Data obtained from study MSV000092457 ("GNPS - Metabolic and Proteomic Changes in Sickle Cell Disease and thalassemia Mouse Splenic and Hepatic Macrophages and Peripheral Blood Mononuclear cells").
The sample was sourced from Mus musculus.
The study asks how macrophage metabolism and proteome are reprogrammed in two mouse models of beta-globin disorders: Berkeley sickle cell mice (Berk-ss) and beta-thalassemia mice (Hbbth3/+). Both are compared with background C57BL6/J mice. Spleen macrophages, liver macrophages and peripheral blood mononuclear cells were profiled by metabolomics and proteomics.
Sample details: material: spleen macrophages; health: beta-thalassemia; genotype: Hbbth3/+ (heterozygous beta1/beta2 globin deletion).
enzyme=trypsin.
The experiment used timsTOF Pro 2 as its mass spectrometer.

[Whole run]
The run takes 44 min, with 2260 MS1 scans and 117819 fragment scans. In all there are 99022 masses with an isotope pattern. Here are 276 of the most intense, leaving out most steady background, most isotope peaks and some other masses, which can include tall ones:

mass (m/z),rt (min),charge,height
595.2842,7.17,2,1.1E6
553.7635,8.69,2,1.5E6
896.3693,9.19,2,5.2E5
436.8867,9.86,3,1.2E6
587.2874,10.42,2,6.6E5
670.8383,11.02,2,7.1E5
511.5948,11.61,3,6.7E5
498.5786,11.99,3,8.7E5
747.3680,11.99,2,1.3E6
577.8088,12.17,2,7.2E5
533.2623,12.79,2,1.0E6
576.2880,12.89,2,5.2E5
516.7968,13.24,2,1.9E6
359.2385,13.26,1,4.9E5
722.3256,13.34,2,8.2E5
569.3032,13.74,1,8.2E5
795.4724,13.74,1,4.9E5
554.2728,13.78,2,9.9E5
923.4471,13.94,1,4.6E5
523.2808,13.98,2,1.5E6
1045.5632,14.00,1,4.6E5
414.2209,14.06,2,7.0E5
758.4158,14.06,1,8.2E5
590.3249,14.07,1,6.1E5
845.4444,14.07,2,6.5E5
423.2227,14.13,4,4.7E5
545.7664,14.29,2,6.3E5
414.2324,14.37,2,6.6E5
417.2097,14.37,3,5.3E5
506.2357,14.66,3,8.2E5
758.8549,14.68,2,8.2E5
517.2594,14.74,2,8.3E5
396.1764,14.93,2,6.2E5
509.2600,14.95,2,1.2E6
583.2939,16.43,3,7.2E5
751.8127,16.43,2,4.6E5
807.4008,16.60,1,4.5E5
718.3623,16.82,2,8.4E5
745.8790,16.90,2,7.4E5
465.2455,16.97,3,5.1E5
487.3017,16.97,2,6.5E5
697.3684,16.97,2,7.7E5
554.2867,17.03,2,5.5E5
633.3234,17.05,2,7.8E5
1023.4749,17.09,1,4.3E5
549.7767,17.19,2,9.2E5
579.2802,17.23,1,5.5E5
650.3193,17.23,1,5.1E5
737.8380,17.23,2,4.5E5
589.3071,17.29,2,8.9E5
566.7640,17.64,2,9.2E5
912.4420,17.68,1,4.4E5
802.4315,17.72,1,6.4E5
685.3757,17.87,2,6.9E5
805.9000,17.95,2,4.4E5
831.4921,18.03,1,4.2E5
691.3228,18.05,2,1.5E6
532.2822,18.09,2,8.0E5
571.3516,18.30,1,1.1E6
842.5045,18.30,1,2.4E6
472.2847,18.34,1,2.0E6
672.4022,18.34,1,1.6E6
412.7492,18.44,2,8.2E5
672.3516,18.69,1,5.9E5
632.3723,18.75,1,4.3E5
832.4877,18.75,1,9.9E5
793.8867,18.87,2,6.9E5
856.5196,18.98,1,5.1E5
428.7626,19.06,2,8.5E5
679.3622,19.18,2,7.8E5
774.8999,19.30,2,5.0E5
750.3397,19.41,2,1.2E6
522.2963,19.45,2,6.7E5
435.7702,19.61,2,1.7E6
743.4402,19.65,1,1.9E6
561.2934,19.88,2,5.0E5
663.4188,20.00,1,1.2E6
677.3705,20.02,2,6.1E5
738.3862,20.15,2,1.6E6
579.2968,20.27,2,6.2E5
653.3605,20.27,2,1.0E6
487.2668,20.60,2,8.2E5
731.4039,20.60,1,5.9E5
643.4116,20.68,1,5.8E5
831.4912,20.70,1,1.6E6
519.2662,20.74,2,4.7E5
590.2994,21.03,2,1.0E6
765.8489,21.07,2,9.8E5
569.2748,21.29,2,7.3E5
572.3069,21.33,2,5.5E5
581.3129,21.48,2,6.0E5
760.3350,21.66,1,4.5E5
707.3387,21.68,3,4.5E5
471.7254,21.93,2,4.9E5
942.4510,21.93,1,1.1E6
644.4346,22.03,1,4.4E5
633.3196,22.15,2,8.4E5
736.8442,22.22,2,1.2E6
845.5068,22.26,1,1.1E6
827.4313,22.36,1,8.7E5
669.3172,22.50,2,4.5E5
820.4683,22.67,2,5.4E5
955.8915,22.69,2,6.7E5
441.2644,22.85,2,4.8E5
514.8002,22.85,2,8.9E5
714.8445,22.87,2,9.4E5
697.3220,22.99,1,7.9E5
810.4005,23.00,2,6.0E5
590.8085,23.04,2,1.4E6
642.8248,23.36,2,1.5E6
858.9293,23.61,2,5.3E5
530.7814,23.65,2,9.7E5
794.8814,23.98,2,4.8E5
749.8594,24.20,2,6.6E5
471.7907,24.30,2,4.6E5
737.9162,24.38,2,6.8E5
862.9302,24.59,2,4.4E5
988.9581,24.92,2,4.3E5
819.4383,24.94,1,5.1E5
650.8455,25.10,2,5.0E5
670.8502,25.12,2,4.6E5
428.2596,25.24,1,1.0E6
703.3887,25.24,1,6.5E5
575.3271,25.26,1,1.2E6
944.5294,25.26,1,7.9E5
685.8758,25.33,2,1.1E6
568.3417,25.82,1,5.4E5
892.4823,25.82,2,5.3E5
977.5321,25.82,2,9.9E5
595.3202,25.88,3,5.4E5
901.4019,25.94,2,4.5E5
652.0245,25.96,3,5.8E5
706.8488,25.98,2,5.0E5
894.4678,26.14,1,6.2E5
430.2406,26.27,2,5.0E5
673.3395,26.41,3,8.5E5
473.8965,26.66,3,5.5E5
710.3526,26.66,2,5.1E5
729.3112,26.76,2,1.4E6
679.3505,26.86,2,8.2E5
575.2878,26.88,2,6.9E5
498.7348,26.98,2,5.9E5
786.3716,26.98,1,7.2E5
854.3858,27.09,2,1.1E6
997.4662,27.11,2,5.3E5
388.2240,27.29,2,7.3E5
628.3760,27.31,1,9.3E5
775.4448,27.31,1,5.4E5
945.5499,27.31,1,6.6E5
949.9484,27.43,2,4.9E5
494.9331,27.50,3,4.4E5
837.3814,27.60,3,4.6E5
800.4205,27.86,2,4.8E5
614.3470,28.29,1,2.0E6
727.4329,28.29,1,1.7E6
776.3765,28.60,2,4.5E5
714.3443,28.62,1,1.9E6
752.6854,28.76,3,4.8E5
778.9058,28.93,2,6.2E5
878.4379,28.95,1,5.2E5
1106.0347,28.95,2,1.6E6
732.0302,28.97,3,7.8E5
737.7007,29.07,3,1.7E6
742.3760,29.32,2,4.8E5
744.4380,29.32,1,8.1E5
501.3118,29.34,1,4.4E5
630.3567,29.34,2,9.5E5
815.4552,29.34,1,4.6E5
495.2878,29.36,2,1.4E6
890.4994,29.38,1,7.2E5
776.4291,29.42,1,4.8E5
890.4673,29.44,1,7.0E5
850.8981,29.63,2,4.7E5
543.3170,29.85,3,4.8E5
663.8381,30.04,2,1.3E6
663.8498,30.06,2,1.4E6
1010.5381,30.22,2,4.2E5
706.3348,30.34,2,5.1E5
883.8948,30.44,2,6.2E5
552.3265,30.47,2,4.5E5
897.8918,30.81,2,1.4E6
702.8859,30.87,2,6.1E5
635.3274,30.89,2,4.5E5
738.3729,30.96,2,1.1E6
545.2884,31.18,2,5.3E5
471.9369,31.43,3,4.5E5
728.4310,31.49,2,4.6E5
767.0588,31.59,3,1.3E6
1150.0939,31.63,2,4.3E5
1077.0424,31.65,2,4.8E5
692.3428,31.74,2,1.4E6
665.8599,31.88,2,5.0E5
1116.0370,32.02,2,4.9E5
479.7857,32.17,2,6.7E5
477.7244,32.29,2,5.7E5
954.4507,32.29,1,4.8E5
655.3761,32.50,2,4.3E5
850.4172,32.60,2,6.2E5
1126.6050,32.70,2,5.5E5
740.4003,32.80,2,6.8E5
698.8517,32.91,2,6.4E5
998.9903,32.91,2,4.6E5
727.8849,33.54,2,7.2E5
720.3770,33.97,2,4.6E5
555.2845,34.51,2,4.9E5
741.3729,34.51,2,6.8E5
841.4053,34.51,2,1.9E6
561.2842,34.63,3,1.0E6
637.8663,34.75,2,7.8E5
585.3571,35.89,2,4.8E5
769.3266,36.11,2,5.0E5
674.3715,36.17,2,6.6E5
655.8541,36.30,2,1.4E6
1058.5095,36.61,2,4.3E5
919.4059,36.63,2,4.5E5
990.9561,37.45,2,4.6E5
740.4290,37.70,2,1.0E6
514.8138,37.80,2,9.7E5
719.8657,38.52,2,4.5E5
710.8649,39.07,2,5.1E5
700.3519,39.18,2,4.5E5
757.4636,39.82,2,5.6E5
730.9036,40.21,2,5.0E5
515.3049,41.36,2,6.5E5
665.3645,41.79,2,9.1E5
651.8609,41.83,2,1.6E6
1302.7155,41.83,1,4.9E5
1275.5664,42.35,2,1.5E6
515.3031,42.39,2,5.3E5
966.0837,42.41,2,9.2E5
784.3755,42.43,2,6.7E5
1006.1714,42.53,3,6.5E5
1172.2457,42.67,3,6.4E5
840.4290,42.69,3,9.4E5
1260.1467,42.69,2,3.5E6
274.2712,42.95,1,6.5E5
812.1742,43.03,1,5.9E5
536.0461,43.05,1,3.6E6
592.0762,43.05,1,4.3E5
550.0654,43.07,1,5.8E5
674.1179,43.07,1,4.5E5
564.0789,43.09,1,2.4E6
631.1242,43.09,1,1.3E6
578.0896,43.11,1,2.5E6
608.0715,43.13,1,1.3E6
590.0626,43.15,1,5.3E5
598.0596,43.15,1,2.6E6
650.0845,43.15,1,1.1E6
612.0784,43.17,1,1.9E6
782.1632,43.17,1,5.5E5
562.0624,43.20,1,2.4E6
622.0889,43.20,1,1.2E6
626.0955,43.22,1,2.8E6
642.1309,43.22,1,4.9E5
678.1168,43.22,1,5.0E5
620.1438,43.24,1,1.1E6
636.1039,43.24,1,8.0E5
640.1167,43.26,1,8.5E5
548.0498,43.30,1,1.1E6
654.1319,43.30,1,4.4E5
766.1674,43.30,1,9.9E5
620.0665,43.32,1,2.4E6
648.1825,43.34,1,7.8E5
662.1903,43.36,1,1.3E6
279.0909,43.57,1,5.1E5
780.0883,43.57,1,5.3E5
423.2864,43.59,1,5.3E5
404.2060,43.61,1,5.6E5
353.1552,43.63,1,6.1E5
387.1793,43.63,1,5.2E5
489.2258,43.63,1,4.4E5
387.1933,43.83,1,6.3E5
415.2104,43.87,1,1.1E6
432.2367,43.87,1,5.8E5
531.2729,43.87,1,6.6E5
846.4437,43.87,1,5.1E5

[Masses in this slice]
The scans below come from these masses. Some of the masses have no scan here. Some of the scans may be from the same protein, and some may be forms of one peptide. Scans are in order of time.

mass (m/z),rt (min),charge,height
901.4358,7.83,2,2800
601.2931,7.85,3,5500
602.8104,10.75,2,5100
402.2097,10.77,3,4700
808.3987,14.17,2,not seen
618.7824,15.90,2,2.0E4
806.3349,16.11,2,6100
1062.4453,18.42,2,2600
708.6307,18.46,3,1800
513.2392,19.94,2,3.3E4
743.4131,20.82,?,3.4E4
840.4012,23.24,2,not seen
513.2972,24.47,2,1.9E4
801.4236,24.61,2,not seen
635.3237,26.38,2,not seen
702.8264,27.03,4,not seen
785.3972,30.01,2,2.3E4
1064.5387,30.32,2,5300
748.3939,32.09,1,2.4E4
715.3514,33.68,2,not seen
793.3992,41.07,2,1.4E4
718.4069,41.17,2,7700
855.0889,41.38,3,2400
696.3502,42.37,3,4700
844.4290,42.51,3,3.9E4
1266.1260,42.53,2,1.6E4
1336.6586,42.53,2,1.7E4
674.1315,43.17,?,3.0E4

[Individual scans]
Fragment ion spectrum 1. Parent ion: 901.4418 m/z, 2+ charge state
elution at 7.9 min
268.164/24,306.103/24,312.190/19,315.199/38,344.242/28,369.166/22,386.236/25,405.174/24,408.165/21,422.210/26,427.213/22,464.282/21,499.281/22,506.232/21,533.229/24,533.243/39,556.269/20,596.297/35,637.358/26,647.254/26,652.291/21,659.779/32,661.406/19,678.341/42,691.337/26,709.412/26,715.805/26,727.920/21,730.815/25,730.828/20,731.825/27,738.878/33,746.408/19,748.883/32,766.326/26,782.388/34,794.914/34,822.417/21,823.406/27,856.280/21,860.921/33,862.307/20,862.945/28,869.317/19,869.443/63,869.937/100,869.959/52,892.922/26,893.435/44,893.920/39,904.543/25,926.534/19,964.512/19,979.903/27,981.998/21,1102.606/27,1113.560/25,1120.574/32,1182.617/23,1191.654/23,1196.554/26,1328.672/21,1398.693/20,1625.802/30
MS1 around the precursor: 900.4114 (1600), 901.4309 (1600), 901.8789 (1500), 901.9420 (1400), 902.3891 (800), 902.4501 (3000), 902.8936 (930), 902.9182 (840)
What each peak is:
| m/z | ion |
|---|---|
| 315.20 | y3 |
| 386.24 | y4 |
| 1182.62 | y11 |
| 748.88 | y14++ |
| 822.42 | y15++ |
| 405.17 | b4 |
| 533.24 | b5 |
| 1625.80 | y15-H2O |
| 556.27 | b6-CH4SO |
| 892.92 | precursor-NH3++ |
Call: ASM(+15.99)VQSQEAPKQDAPAK
Match confidence: 90%
From: Ribosome-binding protein 1 (Rrbp1, Q99PL5)

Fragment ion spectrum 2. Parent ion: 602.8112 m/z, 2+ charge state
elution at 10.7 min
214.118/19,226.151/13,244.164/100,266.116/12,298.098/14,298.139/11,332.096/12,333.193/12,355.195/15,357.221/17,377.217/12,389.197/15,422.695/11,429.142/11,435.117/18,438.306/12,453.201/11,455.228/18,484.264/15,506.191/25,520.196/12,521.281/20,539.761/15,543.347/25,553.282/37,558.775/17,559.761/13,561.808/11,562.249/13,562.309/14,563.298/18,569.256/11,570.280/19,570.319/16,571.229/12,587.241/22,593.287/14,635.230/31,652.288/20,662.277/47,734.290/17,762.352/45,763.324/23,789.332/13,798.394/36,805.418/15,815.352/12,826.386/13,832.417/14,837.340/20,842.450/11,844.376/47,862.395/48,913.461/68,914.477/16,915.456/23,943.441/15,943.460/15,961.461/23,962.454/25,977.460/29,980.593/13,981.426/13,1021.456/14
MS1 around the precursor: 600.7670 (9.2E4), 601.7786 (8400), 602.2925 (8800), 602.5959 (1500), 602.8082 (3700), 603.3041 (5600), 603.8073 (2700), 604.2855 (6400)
What each peak is:
| m/z | ion |
|---|---|
| 244.16 | y2 |
| 543.35 | y5 |
| 805.42 | y7 |
| 977.46 | y9 |
| 553.28 | y10++ |
| 662.28 | b6 |
| 862.40 | b8 |
| 961.46 | b9 |
| 913.46 | y9-CH4SO |
| 521.28 | y10-CH4SO++ |
| 798.39 | b8-CH4SO |
| 844.38 | b8-H2O |
| 422.70 | b8-H2O++ |
| 943.46 | b9-H2O |
| 435.12 | int(GDM(+15.99)D) |
Call: VKGDM(+15.99)DVTVPK
Match confidence: 99%
From: AHNAK nucleoprotein (Ahnak, E9Q616)

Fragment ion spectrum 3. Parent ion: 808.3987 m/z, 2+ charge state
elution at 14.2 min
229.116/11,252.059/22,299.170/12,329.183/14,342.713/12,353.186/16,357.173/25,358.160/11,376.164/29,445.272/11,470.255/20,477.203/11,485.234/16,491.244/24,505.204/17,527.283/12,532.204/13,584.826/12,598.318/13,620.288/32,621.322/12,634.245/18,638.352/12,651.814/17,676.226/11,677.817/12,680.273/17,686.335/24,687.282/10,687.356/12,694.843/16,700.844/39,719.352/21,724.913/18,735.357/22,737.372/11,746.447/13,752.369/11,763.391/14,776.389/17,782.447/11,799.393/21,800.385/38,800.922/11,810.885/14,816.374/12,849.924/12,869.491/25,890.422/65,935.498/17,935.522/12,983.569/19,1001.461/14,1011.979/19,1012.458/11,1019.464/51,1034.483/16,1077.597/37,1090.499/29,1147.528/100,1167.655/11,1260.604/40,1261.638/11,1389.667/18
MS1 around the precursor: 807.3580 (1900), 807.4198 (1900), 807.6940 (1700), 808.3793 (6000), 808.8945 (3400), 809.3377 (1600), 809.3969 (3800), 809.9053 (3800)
What each peak is:
| m/z | ion |
|---|---|
| 445.27 | y4 |
| 782.45 | y7 |
| 869.49 | y8 |
| 700.84 | y12++ |
| 376.16 | b3 |
| 505.20 | b4 |
| 634.25 | b5 |
| 1034.48 | b9 |
| 735.36 | b13++ |
| 358.16 | b3-H2O |
| 799.39 | precursor-H2O++ |
Call: SKC(+57.02)EELSSLHGQLK
Match confidence: 99%
From: Ribosome-binding protein 1 (Rrbp1, Q99PL5)
Apparently also in the isolation window: VEQLGAEGNVEESQK (2+, m/z 808.89): b2 229.12, b3 357.17, y4 491.24, b5 527.28, b6 598.32, y5 620.29, y6 719.35, y8 890.42, y9 1019.46, y10 1090.50, y12 1260.60

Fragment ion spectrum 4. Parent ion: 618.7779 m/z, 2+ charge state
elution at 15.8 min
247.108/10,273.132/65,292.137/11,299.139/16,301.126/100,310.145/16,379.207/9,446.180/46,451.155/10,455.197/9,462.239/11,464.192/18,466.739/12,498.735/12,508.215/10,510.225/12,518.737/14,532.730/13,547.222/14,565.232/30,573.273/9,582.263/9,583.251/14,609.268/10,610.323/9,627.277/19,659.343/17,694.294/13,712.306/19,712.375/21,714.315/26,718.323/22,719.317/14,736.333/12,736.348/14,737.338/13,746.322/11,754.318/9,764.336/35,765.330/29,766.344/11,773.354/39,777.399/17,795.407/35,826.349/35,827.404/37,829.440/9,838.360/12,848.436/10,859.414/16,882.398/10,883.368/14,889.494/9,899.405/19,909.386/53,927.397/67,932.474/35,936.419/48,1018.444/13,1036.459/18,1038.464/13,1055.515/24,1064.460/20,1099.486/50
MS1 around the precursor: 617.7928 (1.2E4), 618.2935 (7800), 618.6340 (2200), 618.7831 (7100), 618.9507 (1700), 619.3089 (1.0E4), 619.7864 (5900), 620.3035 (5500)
What each peak is:
| m/z | ion |
|---|---|
| 310.15 | y3 |
| 773.35 | y7 |
| 936.42 | y8 |
| 1099.49 | y9 |
| 301.13 | b2 |
| 464.19 | b3 |
| 565.23 | b4 |
| 712.31 | b5 |
| 826.35 | b6 |
| 927.40 | b7 |
| 1064.46 | b8 |
| 532.73 | b8++ |
| 292.14 | y3-H2O |
| 508.22 | y5-NH3 |
| 446.18 | b3-H2O |
| 547.22 | b4-H2O |
| 694.29 | b5-H2O |
| 909.39 | b7-H2O |
| 455.20 | b7-H2O++ |
| 273.13 | a2 |
| 899.41 | a7 |
| 1036.46 | a8 |
Call: HYYTFNTHPG
Match confidence: 99%
From: Macrophage-expressed gene 1 protein (Mpeg1, A1L314)

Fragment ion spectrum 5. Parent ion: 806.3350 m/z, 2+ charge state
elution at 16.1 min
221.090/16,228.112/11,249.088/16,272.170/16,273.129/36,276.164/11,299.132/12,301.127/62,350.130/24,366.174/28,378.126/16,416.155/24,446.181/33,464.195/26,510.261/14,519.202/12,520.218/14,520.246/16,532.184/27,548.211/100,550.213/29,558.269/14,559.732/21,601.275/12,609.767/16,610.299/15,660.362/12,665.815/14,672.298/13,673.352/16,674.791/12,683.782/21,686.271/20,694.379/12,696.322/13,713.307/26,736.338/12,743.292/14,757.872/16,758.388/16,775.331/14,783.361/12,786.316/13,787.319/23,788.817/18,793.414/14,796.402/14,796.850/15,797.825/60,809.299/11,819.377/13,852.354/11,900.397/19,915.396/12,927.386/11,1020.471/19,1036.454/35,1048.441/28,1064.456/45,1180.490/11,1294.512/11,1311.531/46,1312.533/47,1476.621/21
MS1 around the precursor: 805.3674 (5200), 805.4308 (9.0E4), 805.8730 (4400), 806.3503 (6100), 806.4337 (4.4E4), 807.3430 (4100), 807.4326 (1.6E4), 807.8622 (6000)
Compared with scan 4, the neutral mass is about 375.11 Da heavier. Shared peaks include that scan's b2, b3, b7 and b8. Shifted by that mass: scan 4's y8 to 1311.53 (y11 here).
What each peak is:
| m/z | ion |
|---|---|
| 548.21 | y5 |
| 786.32 | y7 |
| 1311.53 | y11 |
| 301.13 | b2 |
| 464.20 | b3 |
| 927.39 | b7 |
| 1064.46 | b8 |
| 609.77 | b10++ |
| 1294.51 | y11-NH3 |
| 446.18 | b3-H2O |
| 1036.45 | a8 |
| 797.83 | precursor-NH3++ |
| 416.16 | int(PGC(+57.02)T) |
| 1312.53 | y11 M+1 |
Call: HYYTFNTHPGC(+57.02)TN
Match confidence: 99%
From: Macrophage-expressed gene 1 protein (Mpeg1, A1L314)

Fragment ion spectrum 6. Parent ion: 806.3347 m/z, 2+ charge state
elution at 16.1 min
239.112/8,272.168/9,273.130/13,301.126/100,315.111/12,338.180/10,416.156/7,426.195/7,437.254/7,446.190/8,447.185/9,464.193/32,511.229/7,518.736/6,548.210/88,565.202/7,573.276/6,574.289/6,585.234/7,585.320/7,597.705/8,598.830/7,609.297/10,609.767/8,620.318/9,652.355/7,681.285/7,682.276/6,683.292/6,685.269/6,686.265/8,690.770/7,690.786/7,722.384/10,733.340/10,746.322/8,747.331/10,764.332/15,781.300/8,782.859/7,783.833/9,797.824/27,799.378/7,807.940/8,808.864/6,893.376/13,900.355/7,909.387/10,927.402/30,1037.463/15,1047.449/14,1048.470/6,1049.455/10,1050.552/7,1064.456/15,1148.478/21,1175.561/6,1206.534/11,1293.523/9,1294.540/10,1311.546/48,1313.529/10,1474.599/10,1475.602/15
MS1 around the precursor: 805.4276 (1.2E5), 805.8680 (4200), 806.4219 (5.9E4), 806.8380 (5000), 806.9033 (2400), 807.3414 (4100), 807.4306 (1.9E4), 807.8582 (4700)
The same precursor as scan 5 and at about the same time. Recurring here: scan 5's b2, b3, b7, b8, b10++, y5 and y11.
What each peak is:
| m/z | ion |
|---|---|
| 548.21 | y5 |
| 685.27 | y6 |
| 900.36 | y8 |
| 1047.45 | y9 |
| 1148.48 | y10 |
| 1311.55 | y11 |
| 1474.60 | y12 |
| 301.13 | b2 |
| 464.19 | b3 |
| 927.40 | b7 |
| 1064.46 | b8 |
| 609.77 | b10++ |
| 1293.52 | y11-H2O |
| 446.19 | b3-H2O |
| 909.39 | b7-H2O |
| 273.13 | a2 |
| 797.82 | precursor-NH3++ |
| 239.11 | int(TH) |
| 315.11 | int(PGC(+57.02)) |
| 416.16 | int(PGC(+57.02)T) |
| 1475.60 | y12 M+1 |
Call: HYYTFNTHPGC(+57.02)TN
Match confidence: 99%
From: Macrophage-expressed gene 1 protein (Mpeg1, A1L314)

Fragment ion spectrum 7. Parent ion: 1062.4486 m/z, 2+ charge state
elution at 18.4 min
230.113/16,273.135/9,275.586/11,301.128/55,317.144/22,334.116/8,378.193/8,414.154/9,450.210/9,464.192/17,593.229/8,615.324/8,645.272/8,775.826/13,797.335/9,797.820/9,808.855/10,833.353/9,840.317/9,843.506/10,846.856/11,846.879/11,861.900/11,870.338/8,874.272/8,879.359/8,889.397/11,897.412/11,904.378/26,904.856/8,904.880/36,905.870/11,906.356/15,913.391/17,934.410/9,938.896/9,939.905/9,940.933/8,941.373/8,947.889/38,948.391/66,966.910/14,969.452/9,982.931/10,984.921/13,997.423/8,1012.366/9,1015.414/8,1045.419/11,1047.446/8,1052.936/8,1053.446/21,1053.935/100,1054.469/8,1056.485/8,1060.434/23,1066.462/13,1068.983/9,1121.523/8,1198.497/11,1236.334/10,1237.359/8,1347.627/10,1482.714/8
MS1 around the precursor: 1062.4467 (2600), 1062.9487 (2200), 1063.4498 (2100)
Compared with scan 5, the neutral mass is about 512.23 Da heavier. Shared peaks include that scan's b2 and b3. Shifted by that mass: that scan's y5 to 1060.43 (y10 here).
What each peak is:
| m/z | ion |
|---|---|
| 230.11 | y2 |
| 317.14 | y3 |
| 645.27 | y6 |
| 906.36 | y8 |
| 1060.43 | y10 |
| 301.13 | b2 |
| 464.19 | b3 |
| 797.34 | b13++ |
| 846.86 | b14++ |
| 904.38 | b15++ |
| 947.89 | b16++ |
| 414.15 | y4-H2O |
| 984.92 | y17-H2O++ |
| 1047.45 | b8-NH3 |
| 938.90 | b16-H2O++ |
| 273.14 | a2 |
| 1053.45 | precursor-H2O++ |
| 1053.94 | precursor-NH3++ |
| 450.21 | int(NTHP) |
| 904.88 | b15++ M+1 |
| 948.39 | b16++ M+1 |
Call: HYYTFNTHPGC(+57.02)TNVDSPN
Match confidence: 99%
From: Macrophage-expressed gene 1 protein (Mpeg1, A1L314)

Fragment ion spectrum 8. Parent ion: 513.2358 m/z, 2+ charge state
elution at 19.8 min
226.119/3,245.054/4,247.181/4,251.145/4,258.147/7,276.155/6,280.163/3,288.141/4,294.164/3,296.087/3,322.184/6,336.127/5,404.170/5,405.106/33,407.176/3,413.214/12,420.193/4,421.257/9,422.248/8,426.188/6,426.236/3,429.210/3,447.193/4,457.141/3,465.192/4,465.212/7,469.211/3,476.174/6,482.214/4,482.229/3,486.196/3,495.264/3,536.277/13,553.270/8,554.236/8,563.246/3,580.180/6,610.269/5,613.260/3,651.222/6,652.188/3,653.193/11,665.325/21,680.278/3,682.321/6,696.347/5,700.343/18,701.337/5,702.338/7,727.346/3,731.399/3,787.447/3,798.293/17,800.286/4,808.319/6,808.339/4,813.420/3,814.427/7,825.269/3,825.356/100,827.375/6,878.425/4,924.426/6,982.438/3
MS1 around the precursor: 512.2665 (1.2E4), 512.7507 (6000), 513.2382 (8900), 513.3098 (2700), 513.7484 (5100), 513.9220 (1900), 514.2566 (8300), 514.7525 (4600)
What each peak is:
| m/z | ion |
|---|---|
| 322.18 | y2 |
| 421.26 | y3 |
| 536.28 | y4 |
| 665.33 | y5 |
| 825.36 | y6 |
| 924.43 | y7 |
| 808.32 | y6-NH3 |
| 404.17 | y6-H2O++ |
| 405.11 | int(C(+57.02)ED) |
Call: TVC(+57.02)EDVFR
Match confidence: 99%
From: Macrophage-expressed gene 1 protein (Mpeg1, A1L314)

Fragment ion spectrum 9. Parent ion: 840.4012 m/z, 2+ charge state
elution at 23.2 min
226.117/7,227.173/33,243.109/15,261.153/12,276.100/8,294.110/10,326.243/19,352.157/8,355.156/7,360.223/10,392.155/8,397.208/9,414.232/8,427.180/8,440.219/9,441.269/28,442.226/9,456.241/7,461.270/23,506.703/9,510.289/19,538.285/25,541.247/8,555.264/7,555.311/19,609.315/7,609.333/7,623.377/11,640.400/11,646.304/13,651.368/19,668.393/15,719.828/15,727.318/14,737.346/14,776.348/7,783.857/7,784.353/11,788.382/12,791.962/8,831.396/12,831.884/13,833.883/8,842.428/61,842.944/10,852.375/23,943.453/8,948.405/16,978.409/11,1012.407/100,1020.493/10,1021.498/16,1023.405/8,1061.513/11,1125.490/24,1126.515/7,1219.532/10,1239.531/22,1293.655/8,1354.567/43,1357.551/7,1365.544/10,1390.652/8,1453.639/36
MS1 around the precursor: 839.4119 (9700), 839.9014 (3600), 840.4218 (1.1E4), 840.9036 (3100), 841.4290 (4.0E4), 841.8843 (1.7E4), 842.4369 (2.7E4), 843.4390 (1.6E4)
What each peak is:
| m/z | ion |
|---|---|
| 261.15 | y2 |
| 360.22 | y3 |
| 461.27 | y4 |
| 737.35 | y6 |
| 852.38 | y7 |
| 1012.41 | y8 |
| 506.70 | y8++ |
| 1125.49 | y9 |
| 1239.53 | y10 |
| 1354.57 | y11 |
| 1453.64 | y12 |
| 727.32 | y12++ |
| 783.86 | y13++ |
| 227.17 | b2 |
| 326.24 | b3 |
| 441.27 | b4 |
| 555.31 | b5 |
| 668.39 | b6 |
| 943.45 | b8 |
| 1219.53 | b10 |
| 948.41 | y8-CH4SO |
| 538.29 | b5-NH3 |
| 651.37 | b6-NH3 |
| 640.40 | a6 |
| 831.40 | precursor-H2O++ |
| 831.88 | precursor-NH3++ |
| 442.23 | int(LVDN) |
| 784.35 | y13++ M+1 |
Call: ILVDNLC(+57.02)DM(+15.99)ETVNK
Match confidence: 99%
From: Protein phosphatase 1 regulatory subunit 12A (Ppp1r12a, Q9DBR7)

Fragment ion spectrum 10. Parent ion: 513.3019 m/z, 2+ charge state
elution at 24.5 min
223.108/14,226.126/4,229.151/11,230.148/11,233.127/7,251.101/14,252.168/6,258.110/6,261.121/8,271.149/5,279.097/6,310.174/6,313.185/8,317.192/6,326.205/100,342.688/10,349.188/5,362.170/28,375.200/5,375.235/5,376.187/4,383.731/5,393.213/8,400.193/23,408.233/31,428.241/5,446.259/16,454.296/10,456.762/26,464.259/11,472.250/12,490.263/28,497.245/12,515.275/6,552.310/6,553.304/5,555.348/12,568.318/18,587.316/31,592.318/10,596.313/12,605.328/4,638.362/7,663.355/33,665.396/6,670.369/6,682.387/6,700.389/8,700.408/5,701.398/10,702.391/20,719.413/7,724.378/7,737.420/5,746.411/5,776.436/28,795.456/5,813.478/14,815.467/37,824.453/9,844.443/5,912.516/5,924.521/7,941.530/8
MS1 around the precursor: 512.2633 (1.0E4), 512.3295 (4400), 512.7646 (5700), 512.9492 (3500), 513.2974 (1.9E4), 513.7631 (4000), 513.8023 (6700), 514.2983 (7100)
What each peak is:
| m/z | ion |
|---|---|
| 229.15 | y2 |
| 326.21 | y3 |
| 454.30 | y4 |
| 555.35 | y5 |
| 815.47 | y7 |
| 408.23 | y7++ |
| 912.52 | y8 |
| 456.76 | y8++ |
| 700.41 | b6 |
| 701.40 | y6-NH3 |
| 682.39 | b6-H2O |
| 362.17 | int(PYT) |
| 375.20 | int(YTK-H2O) |
| 393.21 | int(YTK) |
| 490.26 | int(PYTK) |
| 587.32 | int(PPYTK) |
Call: LPPYTKPPL
Match confidence: 99%
From: Macrophage-expressed gene 1 protein (Mpeg1, A1L314)

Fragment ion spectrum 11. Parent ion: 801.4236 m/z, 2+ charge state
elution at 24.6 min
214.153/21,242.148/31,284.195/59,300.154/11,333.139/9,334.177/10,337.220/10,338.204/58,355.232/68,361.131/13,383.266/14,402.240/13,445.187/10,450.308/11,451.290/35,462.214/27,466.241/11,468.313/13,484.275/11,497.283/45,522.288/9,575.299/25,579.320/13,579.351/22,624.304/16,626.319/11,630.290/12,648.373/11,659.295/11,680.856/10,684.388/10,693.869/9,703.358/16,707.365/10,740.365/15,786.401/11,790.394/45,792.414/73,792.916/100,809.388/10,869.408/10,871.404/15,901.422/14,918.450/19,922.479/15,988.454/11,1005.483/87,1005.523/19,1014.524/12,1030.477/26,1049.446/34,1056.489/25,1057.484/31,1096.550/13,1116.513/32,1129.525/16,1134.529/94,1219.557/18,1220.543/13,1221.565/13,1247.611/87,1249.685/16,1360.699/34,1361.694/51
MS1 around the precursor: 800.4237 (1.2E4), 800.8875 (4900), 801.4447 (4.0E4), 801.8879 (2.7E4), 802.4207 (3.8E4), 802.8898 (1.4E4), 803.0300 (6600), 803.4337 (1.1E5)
What each peak is:
| m/z | ion |
|---|---|
| 462.21 | y4 |
| 575.30 | y5 |
| 703.36 | y6 |
| 790.39 | y7 |
| 918.45 | y8 |
| 1005.48 | y9 |
| 1134.53 | y10 |
| 1247.61 | y11 |
| 624.30 | y11++ |
| 1360.70 | y12 |
| 680.86 | y12++ |
| 242.15 | b2 |
| 355.23 | b3 |
| 468.31 | b4 |
| 684.39 | b6 |
| 445.19 | y4-NH3 |
| 901.42 | y8-NH3 |
| 988.45 | y9-NH3 |
| 1116.51 | y10-H2O |
| 337.22 | b3-H2O |
| 338.20 | b3-NH3 |
| 450.31 | b4-H2O |
| 451.29 | b4-NH3 |
| 579.35 | b5-H2O |
| 214.15 | a2 |
| 792.41 | precursor-H2O++ |
| 792.92 | precursor-NH3++ |
| 1361.69 | y12 M+1 |
Call: QLLLESQSQLDEAK
Match confidence: 99%
From: Ribosome-binding protein 1 (Rrbp1, Q99PL5)
Apparently also in the isolation window: VALVYGQMNEPPGAR (2+, m/z 801.41): b3 284.20, b4 383.27, y5 497.28, y6 626.32, y7 740.37, y8 871.40, y10 1056.49

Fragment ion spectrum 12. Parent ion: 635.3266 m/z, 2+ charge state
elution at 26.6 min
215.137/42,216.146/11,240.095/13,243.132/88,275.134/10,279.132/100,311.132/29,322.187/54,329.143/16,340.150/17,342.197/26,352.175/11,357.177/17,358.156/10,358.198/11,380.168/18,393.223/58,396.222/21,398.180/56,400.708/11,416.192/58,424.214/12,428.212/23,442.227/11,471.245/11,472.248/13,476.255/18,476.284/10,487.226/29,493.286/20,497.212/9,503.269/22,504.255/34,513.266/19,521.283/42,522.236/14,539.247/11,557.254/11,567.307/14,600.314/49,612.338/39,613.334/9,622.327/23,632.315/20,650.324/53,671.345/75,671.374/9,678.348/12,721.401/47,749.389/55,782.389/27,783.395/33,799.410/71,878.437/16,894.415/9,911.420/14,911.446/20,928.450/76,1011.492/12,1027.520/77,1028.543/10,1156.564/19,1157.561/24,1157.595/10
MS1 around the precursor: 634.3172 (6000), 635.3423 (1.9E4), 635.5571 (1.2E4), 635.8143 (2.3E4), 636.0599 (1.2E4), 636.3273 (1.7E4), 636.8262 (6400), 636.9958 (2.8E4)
What each peak is:
| m/z | ion |
|---|---|
| 279.13 | y2 |
| 416.19 | y3 |
| 487.23 | y4 |
| 600.31 | y5 |
| 671.35 | y6 |
| 799.41 | y7 |
| 928.45 | y8 |
| 1027.52 | y9 |
| 1156.56 | y10 |
| 243.13 | b2 |
| 342.20 | b3 |
| 471.25 | b4 |
| 398.18 | y3-H2O |
| 782.39 | y7-NH3 |
| 911.42 | y8-NH3 |
| 215.14 | a2 |
| 311.13 | int(EQA-H2O) |
| 322.19 | int(LAH) |
| 329.14 | int(EQA) |
| 357.18 | int(VEQ) |
| 393.22 | int(ALAH) |
| 428.21 | int(VEQA) |
| 442.23 | int(EQAL) |
| 1157.56 | y10 M+1 |
Call: IEVEQALAHPY
Match confidence: 99%
From: Mitogen-activated protein kinase 1 (Mapk1, P63085)

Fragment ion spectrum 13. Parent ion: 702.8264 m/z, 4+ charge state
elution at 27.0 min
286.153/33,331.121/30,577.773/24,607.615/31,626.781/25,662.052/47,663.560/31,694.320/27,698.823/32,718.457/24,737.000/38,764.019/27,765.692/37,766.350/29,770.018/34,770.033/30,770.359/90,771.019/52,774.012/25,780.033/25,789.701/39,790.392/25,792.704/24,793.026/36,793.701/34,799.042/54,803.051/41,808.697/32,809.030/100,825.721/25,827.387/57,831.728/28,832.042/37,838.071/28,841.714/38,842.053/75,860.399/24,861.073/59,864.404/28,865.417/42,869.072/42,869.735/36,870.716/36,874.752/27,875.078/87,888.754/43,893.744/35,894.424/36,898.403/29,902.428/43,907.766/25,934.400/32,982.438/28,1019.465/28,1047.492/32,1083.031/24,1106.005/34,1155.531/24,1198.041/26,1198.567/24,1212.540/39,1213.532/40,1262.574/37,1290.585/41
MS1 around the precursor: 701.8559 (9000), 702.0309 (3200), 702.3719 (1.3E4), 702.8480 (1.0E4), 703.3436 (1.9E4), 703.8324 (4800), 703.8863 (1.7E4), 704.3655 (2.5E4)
What each peak is: none made
Call: unassigned

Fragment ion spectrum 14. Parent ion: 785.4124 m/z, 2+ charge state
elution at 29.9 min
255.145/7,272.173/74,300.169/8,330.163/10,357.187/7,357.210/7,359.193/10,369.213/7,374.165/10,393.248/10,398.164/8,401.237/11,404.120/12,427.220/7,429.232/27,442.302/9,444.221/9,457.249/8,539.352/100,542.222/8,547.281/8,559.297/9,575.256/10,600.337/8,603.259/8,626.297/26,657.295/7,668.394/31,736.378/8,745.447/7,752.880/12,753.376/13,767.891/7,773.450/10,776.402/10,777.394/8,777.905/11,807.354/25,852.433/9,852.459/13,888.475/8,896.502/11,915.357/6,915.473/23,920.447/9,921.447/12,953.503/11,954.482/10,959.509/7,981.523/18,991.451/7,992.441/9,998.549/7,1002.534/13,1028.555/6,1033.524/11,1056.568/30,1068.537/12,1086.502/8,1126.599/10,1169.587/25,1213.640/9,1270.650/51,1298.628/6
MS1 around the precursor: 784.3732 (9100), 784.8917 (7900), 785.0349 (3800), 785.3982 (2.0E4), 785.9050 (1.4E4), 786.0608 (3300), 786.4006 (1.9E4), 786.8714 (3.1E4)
What each peak is:
| m/z | ion |
|---|---|
| 442.30 | y4 |
| 539.35 | y5 |
| 668.39 | y6 |
| 896.50 | y8 |
| 1126.60 | y10 |
| 1213.64 | y11 |
| 1270.65 | y12 |
| 300.17 | b2 |
| 357.19 | b3 |
| 444.22 | b4 |
| 272.17 | a2 |
| 776.40 | precursor-H2O++ |
| 330.16 | int(TDL) |
| 393.25 | int(PPVV) |
Call: WIGSETDLEPPVVK
Match confidence: 99%
From: Protein phosphatase 1 regulatory subunit 12A (Ppp1r12a, Q9DBR7)

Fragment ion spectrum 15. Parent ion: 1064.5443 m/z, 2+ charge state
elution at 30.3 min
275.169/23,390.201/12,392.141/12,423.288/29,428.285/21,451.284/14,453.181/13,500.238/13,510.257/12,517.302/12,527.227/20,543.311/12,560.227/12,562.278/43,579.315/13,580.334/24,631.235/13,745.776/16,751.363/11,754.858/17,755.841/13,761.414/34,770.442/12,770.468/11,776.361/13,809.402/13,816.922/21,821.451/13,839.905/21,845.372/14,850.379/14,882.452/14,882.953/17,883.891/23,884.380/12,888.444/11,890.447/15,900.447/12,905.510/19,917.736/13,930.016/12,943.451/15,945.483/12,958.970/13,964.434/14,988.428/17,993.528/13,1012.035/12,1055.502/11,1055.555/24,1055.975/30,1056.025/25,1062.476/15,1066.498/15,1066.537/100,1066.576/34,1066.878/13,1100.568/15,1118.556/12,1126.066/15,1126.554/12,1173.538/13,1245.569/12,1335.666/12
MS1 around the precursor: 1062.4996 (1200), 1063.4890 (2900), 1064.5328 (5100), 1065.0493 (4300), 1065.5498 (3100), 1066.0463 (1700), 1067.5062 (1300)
What each peak is:
| m/z | ion |
|---|---|
| 275.17 | y2 |
| 562.28 | y5 |
| 761.41 | y7 |
| 890.45 | y8 |
| 1118.56 | y10 |
| 451.28 | b4 |
| 580.33 | b5 |
| 882.45 | b8 |
| 1100.57 | y10-H2O |
| 1056.03 | precursor-NH3++ |
Call: (-17.03)-QLLLESQSQLDEAKSEAQK
Match confidence: 90%
From: Ribosome-binding protein 1 (Rrbp1, Q99PL5)

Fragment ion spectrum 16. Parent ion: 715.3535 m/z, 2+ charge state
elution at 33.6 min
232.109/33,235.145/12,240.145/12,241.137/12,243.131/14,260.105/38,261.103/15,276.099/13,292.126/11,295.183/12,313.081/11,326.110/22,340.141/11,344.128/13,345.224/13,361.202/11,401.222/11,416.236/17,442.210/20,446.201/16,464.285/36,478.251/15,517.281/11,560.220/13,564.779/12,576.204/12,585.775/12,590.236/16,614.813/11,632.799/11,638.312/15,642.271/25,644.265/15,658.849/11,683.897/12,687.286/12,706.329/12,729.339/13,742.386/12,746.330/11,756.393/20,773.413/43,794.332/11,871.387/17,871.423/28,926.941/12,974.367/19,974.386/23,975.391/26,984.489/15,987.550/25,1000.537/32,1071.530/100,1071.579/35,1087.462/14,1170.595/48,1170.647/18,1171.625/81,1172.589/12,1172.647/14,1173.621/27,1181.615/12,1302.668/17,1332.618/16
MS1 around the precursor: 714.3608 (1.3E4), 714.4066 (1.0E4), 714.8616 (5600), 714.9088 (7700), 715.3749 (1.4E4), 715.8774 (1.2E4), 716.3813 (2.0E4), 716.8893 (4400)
What each peak is:
| m/z | ion |
|---|---|
| 464.29 | y4 |
| 756.39 | y6 |
| 871.42 | y7 |
| 984.49 | y8 |
| 1071.53 | y9 |
| 1170.60 | y10 |
| 260.11 | b2 |
| 446.20 | b4 |
| 232.11 | a2 |
Call: VC(+57.02)VSLDYELGFK
Match confidence: 99%
From: Macrophage-expressed gene 1 protein (Mpeg1, A1L314)

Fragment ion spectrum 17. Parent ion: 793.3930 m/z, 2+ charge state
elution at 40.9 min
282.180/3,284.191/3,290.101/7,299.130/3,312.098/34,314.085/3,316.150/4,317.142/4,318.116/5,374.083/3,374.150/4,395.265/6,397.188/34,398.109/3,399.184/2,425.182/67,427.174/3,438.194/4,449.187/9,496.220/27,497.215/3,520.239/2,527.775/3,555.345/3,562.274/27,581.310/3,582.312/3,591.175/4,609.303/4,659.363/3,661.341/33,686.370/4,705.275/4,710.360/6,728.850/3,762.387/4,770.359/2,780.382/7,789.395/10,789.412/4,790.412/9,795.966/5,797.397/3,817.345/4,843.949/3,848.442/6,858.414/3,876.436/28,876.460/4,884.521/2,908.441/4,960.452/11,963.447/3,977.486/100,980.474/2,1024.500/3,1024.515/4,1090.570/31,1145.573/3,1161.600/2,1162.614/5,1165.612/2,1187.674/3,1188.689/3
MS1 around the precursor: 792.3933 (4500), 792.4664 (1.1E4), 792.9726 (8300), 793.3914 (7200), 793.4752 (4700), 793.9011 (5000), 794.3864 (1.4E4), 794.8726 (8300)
What each peak is:
| m/z | ion |
|---|---|
| 449.19 | y3 |
| 562.27 | y4 |
| 661.34 | y5 |
| 789.40 | y6 |
| 876.44 | y7 |
| 977.49 | y8 |
| 1090.57 | y9 |
| 1161.60 | y10 |
| 581.31 | y10++ |
| 686.37 | y12++ |
| 312.10 | b3 |
| 425.18 | b4 |
| 496.22 | b5 |
| 609.30 | b6 |
| 710.36 | b7 |
| 797.40 | b8 |
| 1024.52 | b10 |
| 858.41 | y7-H2O |
| 960.45 | y8-NH3 |
| 397.19 | a4 |
| 282.18 | int(APL) |
| 317.14 | int(TSQ) |
| 395.27 | int(PLAI) |
Call: C(+39.99)APLAITSQVINC(+57.02)R
Match confidence: 75%
From: Condensin-2 complex subunit D3 (Ncapd3, Q6ZQK0), if the peptide is right

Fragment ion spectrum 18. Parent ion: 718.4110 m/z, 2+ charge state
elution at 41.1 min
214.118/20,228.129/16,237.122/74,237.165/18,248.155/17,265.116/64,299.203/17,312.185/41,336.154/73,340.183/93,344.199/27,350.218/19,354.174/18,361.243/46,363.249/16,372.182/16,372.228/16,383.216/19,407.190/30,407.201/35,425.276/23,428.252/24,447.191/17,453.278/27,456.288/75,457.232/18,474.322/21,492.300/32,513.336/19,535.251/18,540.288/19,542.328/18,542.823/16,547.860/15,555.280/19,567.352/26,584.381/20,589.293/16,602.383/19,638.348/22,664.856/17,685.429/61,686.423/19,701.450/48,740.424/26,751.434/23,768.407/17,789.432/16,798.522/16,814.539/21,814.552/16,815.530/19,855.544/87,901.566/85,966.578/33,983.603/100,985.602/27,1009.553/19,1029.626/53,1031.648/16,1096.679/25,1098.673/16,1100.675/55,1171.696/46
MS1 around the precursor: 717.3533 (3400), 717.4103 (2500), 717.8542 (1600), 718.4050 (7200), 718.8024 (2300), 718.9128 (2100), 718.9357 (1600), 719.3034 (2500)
What each peak is:
| m/z | ion |
|---|---|
| 248.16 | y2 |
| 361.24 | y3 |
| 474.32 | y4 |
| 602.38 | y5 |
| 701.45 | y6 |
| 814.54 | y7 |
| 901.57 | y8 |
| 1029.63 | y9 |
| 1100.68 | y10 |
| 1171.70 | y11 |
| 265.12 | b2 |
| 336.15 | b3 |
| 407.19 | b4 |
| 535.25 | b5 |
| 584.38 | y5-H2O |
| 542.33 | y10-NH3++ |
| 237.12 | a2 |
Call: TYAAQSLVQLLTK
Match confidence: 99%
From: Condensin-2 complex subunit D3 (Ncapd3, Q6ZQK0)

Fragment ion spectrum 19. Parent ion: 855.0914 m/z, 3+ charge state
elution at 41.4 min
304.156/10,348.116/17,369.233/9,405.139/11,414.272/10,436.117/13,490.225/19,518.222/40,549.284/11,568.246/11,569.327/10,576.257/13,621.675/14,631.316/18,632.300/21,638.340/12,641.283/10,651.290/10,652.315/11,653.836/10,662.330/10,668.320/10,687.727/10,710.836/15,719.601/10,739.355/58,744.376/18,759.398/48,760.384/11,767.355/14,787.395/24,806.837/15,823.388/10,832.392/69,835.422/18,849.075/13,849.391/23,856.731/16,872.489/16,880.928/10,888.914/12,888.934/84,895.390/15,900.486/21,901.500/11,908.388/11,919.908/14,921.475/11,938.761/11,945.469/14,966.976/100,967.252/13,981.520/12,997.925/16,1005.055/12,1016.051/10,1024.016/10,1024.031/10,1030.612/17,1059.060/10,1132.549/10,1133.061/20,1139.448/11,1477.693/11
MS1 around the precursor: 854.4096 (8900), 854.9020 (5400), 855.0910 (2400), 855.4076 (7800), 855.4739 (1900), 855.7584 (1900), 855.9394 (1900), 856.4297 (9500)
What each peak is:
| m/z | ion |
|---|---|
| 710.84 | y13++ |
| 1477.69 | y14 |
| 739.36 | y14++ |
| 832.39 | y15++ |
| 888.93 | y16++ |
| 966.98 | y18++ |
| 1132.55 | y20++ |
| 518.22 | b4 |
| 787.40 | b7 |
| 900.49 | b8 |
| 823.39 | y15-H2O++ |
| 490.23 | a4 |
| 759.40 | a7 |
| 872.49 | a8 |
| 849.08 | precursor-H2O+++ |
| 348.12 | int(EW(+31.99)) |
| 1133.06 | y20++ M+1 |
Call: GLEW(+31.99)LGVIWGDGSTNYHSALISR
Match confidence: 40%
From: IgM heavy chain VDJ region (X5J4Q7), if the peptide is right

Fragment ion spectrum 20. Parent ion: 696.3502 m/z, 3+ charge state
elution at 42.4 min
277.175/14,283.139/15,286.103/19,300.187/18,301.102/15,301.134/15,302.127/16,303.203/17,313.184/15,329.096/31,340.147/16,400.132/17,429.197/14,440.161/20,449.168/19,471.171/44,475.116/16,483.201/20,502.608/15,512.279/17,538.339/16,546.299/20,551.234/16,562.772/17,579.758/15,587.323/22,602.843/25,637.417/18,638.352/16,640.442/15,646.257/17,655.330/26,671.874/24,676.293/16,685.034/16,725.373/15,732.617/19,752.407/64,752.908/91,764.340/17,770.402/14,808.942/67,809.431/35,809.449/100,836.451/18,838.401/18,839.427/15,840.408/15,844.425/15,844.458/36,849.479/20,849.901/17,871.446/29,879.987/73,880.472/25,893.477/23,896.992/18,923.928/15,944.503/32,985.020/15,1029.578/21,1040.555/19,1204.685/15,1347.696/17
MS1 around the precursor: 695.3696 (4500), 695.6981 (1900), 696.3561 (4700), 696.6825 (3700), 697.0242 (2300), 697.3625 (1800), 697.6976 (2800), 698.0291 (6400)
What each peak is: none made
Call: unidentified

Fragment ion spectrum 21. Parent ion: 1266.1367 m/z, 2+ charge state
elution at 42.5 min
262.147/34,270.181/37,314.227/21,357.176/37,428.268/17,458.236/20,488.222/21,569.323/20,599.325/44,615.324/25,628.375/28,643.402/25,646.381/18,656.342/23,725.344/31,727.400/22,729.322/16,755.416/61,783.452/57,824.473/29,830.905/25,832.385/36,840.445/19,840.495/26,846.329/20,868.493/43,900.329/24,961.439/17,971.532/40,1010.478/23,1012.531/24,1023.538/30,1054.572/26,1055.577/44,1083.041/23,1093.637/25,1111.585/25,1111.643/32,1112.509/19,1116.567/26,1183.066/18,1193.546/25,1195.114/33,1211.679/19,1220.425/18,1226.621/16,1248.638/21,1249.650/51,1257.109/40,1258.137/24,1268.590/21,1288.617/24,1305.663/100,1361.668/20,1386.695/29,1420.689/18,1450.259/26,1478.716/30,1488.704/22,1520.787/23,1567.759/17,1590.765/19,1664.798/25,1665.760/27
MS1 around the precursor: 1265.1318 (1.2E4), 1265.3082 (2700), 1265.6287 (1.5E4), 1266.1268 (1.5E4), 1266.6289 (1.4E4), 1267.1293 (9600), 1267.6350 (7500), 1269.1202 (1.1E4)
What each peak is:
| m/z | ion |
|---|---|
| 262.15 | y2 |
| 646.38 | y6 |
| 783.45 | y7 |
| 1248.64 | y11 |
| 1305.66 | y12 |
| 1420.69 | y13 |
| 832.39 | y15++ |
| 1023.54 | y19++ |
| 1116.57 | y20++ |
| 599.33 | b5 |
| 656.34 | b6 |
| 755.42 | b7 |
| 868.49 | b8 |
| 1054.57 | b9 |
| 1111.59 | b10 |
| 1226.62 | b11 |
| 628.38 | y6-H2O |
| 1288.62 | y12-NH3 |
| 1567.76 | b15-H2O |
| 840.50 | a8 |
| 1257.11 | precursor-H2O++ |
| 270.18 | int(LGV) |
Call: GLEWLGVIWGDGSTNYHSALISR
Match confidence: 99%
From: IgM heavy chain VDJ region (X5J4Q7)

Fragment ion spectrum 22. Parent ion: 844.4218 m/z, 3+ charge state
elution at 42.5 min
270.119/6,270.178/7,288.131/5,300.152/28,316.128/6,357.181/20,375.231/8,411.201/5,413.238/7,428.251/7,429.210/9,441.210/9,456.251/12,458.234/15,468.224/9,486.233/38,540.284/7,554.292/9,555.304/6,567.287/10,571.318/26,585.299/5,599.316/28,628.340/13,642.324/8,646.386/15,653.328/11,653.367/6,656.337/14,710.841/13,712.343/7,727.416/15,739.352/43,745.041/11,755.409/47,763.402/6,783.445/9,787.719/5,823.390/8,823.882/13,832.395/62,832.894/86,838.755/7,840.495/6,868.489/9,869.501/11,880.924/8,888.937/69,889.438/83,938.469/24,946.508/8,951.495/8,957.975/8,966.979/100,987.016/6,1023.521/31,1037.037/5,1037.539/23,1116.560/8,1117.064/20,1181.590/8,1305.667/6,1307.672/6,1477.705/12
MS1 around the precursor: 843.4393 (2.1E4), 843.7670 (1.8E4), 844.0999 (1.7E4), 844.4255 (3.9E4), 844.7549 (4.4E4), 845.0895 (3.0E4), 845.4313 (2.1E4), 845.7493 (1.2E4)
Same neutral mass as scan 21, in a different charge state and at about the same time. Recurring here: that scan's b6, b7, b8, y6, y7, y15++, y19++ and y20++.
What each peak is:
| m/z | ion |
|---|---|
| 375.23 | y3 |
| 646.39 | y6 |
| 783.45 | y7 |
| 946.51 | y8 |
| 653.33 | y12++ |
| 710.84 | y13++ |
| 1477.71 | y14 |
| 739.35 | y14++ |
| 832.40 | y15++ |
| 888.94 | y16++ |
| 938.47 | y17++ |
| 966.98 | y18++ |
| 1023.52 | y19++ |
| 1116.56 | y20++ |
| 787.72 | y21+++ |
| 300.15 | b3 |
| 486.23 | b4 |
| 599.32 | b5 |
| 656.34 | b6 |
| 755.41 | b7 |
| 868.49 | b8 |
| 823.39 | y15-H2O++ |
| 823.88 | y15-NH3++ |
| 957.98 | y18-H2O++ |
| 468.22 | b4-H2O |
| 571.32 | a5 |
| 628.34 | a6 |
| 727.42 | a7 |
| 840.50 | a8 |
| 838.76 | precursor-NH3+++ |
| 270.18 | int(LGV) |
| 288.13 | int(EW-CO) |
| 316.13 | int(EW) |
| 411.20 | int(LEW-H2O) |
| 429.21 | int(LEW) |
| 832.89 | y15++ M+1 |
| 889.44 | y16++ M+1 |
| 1117.06 | y20++ M+1 |
Call: GLEWLGVIWGDGSTNYHSALISR
Match confidence: 99%
From: IgM heavy chain VDJ region (X5J4Q7)

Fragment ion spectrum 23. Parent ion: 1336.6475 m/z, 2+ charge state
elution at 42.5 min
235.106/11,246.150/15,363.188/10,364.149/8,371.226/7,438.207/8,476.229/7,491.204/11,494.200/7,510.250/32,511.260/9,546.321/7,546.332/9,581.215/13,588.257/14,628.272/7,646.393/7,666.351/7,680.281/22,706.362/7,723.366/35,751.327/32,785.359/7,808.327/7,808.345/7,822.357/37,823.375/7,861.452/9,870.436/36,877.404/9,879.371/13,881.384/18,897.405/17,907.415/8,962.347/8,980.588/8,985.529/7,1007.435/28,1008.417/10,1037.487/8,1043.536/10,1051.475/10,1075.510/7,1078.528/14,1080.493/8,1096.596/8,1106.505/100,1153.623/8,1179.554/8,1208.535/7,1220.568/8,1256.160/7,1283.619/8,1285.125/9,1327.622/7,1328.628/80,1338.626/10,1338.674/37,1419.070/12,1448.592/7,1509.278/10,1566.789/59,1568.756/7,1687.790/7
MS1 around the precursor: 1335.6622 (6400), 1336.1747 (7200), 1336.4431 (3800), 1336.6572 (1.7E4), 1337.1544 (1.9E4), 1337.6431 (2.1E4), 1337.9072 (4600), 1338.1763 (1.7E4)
What each peak is:
| m/z | ion |
|---|---|
| 363.19 | y3 |
| 510.25 | y4 |
| 666.35 | y6 |
| 723.37 | y7 |
| 870.44 | y8 |
| 1096.60 | y10 |
| 1153.62 | y11 |
| 1566.79 | y15 |
| 235.11 | b2 |
| 581.22 | b4 |
| 680.28 | b5 |
| 751.33 | b6 |
| 822.36 | b7 |
| 879.37 | b8 |
| 1007.44 | b9 |
| 1106.51 | b10 |
| 1327.62 | precursor-H2O++ |
| 364.15 | int(FTD) |
| 371.23 | int(SGLL) |
Call: AYWC(+57.02)VAAGQVPDNSGLLFGGVFTDK
Match confidence: 99%
From: Macrophage-expressed gene 1 protein (Mpeg1, A1L314)

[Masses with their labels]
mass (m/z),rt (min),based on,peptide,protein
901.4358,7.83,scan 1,ASM(+15.99)VQSQEAPKQDAPAK,Rrbp1
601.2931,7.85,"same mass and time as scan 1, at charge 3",ASM(+15.99)VQSQEAPKQDAPAK,Rrbp1
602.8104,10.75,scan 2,VKGDM(+15.99)DVTVPK,Ahnak
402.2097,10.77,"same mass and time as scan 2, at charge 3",VKGDM(+15.99)DVTVPK,Ahnak
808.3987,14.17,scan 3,SKC(+57.02)EELSSLHGQLK,Rrbp1
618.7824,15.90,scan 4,HYYTFNTHPG,Mpeg1
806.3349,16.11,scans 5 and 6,HYYTFNTHPGC(+57.02)TN,Mpeg1
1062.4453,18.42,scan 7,HYYTFNTHPGC(+57.02)TNVDSPN,Mpeg1
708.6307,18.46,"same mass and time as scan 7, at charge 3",HYYTFNTHPGC(+57.02)TNVDSPN,Mpeg1
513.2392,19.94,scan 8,TVC(+57.02)EDVFR,Mpeg1
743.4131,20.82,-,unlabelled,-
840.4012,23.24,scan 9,ILVDNLC(+57.02)DM(+15.99)ETVNK,Ppp1r12a
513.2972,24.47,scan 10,LPPYTKPPL,Mpeg1
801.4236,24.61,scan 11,QLLLESQSQLDEAK,Rrbp1
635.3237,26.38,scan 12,IEVEQALAHPY,Mapk1
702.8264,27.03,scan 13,unlabelled,-
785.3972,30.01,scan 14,WIGSETDLEPPVVK,Ppp1r12a
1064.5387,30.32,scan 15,(-17.03)-QLLLESQSQLDEAKSEAQK,Rrbp1
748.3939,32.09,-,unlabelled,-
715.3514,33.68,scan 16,VC(+57.02)VSLDYELGFK,Mpeg1
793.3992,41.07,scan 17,C(+39.99)APLAITSQVINC(+57.02)R (uncertain),"Ncapd3, if the peptide is right"
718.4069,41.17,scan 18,TYAAQSLVQLLTK,Ncapd3
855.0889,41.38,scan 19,GLEW(+31.99)LGVIWGDGSTNYHSALISR (only a guess),"IgM heavy chain VDJ region (X5J4Q7), if the peptide is right"
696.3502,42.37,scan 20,unlabelled,-
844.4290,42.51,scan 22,GLEWLGVIWGDGSTNYHSALISR,IgM heavy chain VDJ region (X5J4Q7)
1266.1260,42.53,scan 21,GLEWLGVIWGDGSTNYHSALISR,IgM heavy chain VDJ region (X5J4Q7)
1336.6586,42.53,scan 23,AYWC(+57.02)VAAGQVPDNSGLLFGGVFTDK,Mpeg1
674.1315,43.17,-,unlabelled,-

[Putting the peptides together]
- Scans 1, 3, 11 and 15: 4 peptides of Ribosome-binding protein 1 (Rrbp1, Q99PL5). These scans cover residues 813-829, 1134-1147 and 1427-1445 of its 1605 residues.
- Scans 4, 5, 6, 7, 8, 10, 16 and 23: 7 peptides of Macrophage-expressed gene 1 protein (Mpeg1, A1L314). These scans cover residues 340-357, 444-451, 459-483, 509-520 and 590-598 of its 713 residues.
- Scans 9 and 14: 2 peptides of Protein phosphatase 1 regulatory subunit 12A (Ppp1r12a, Q9DBR7). These scans cover residues 17-30 and 250-263 of its 1029 residues.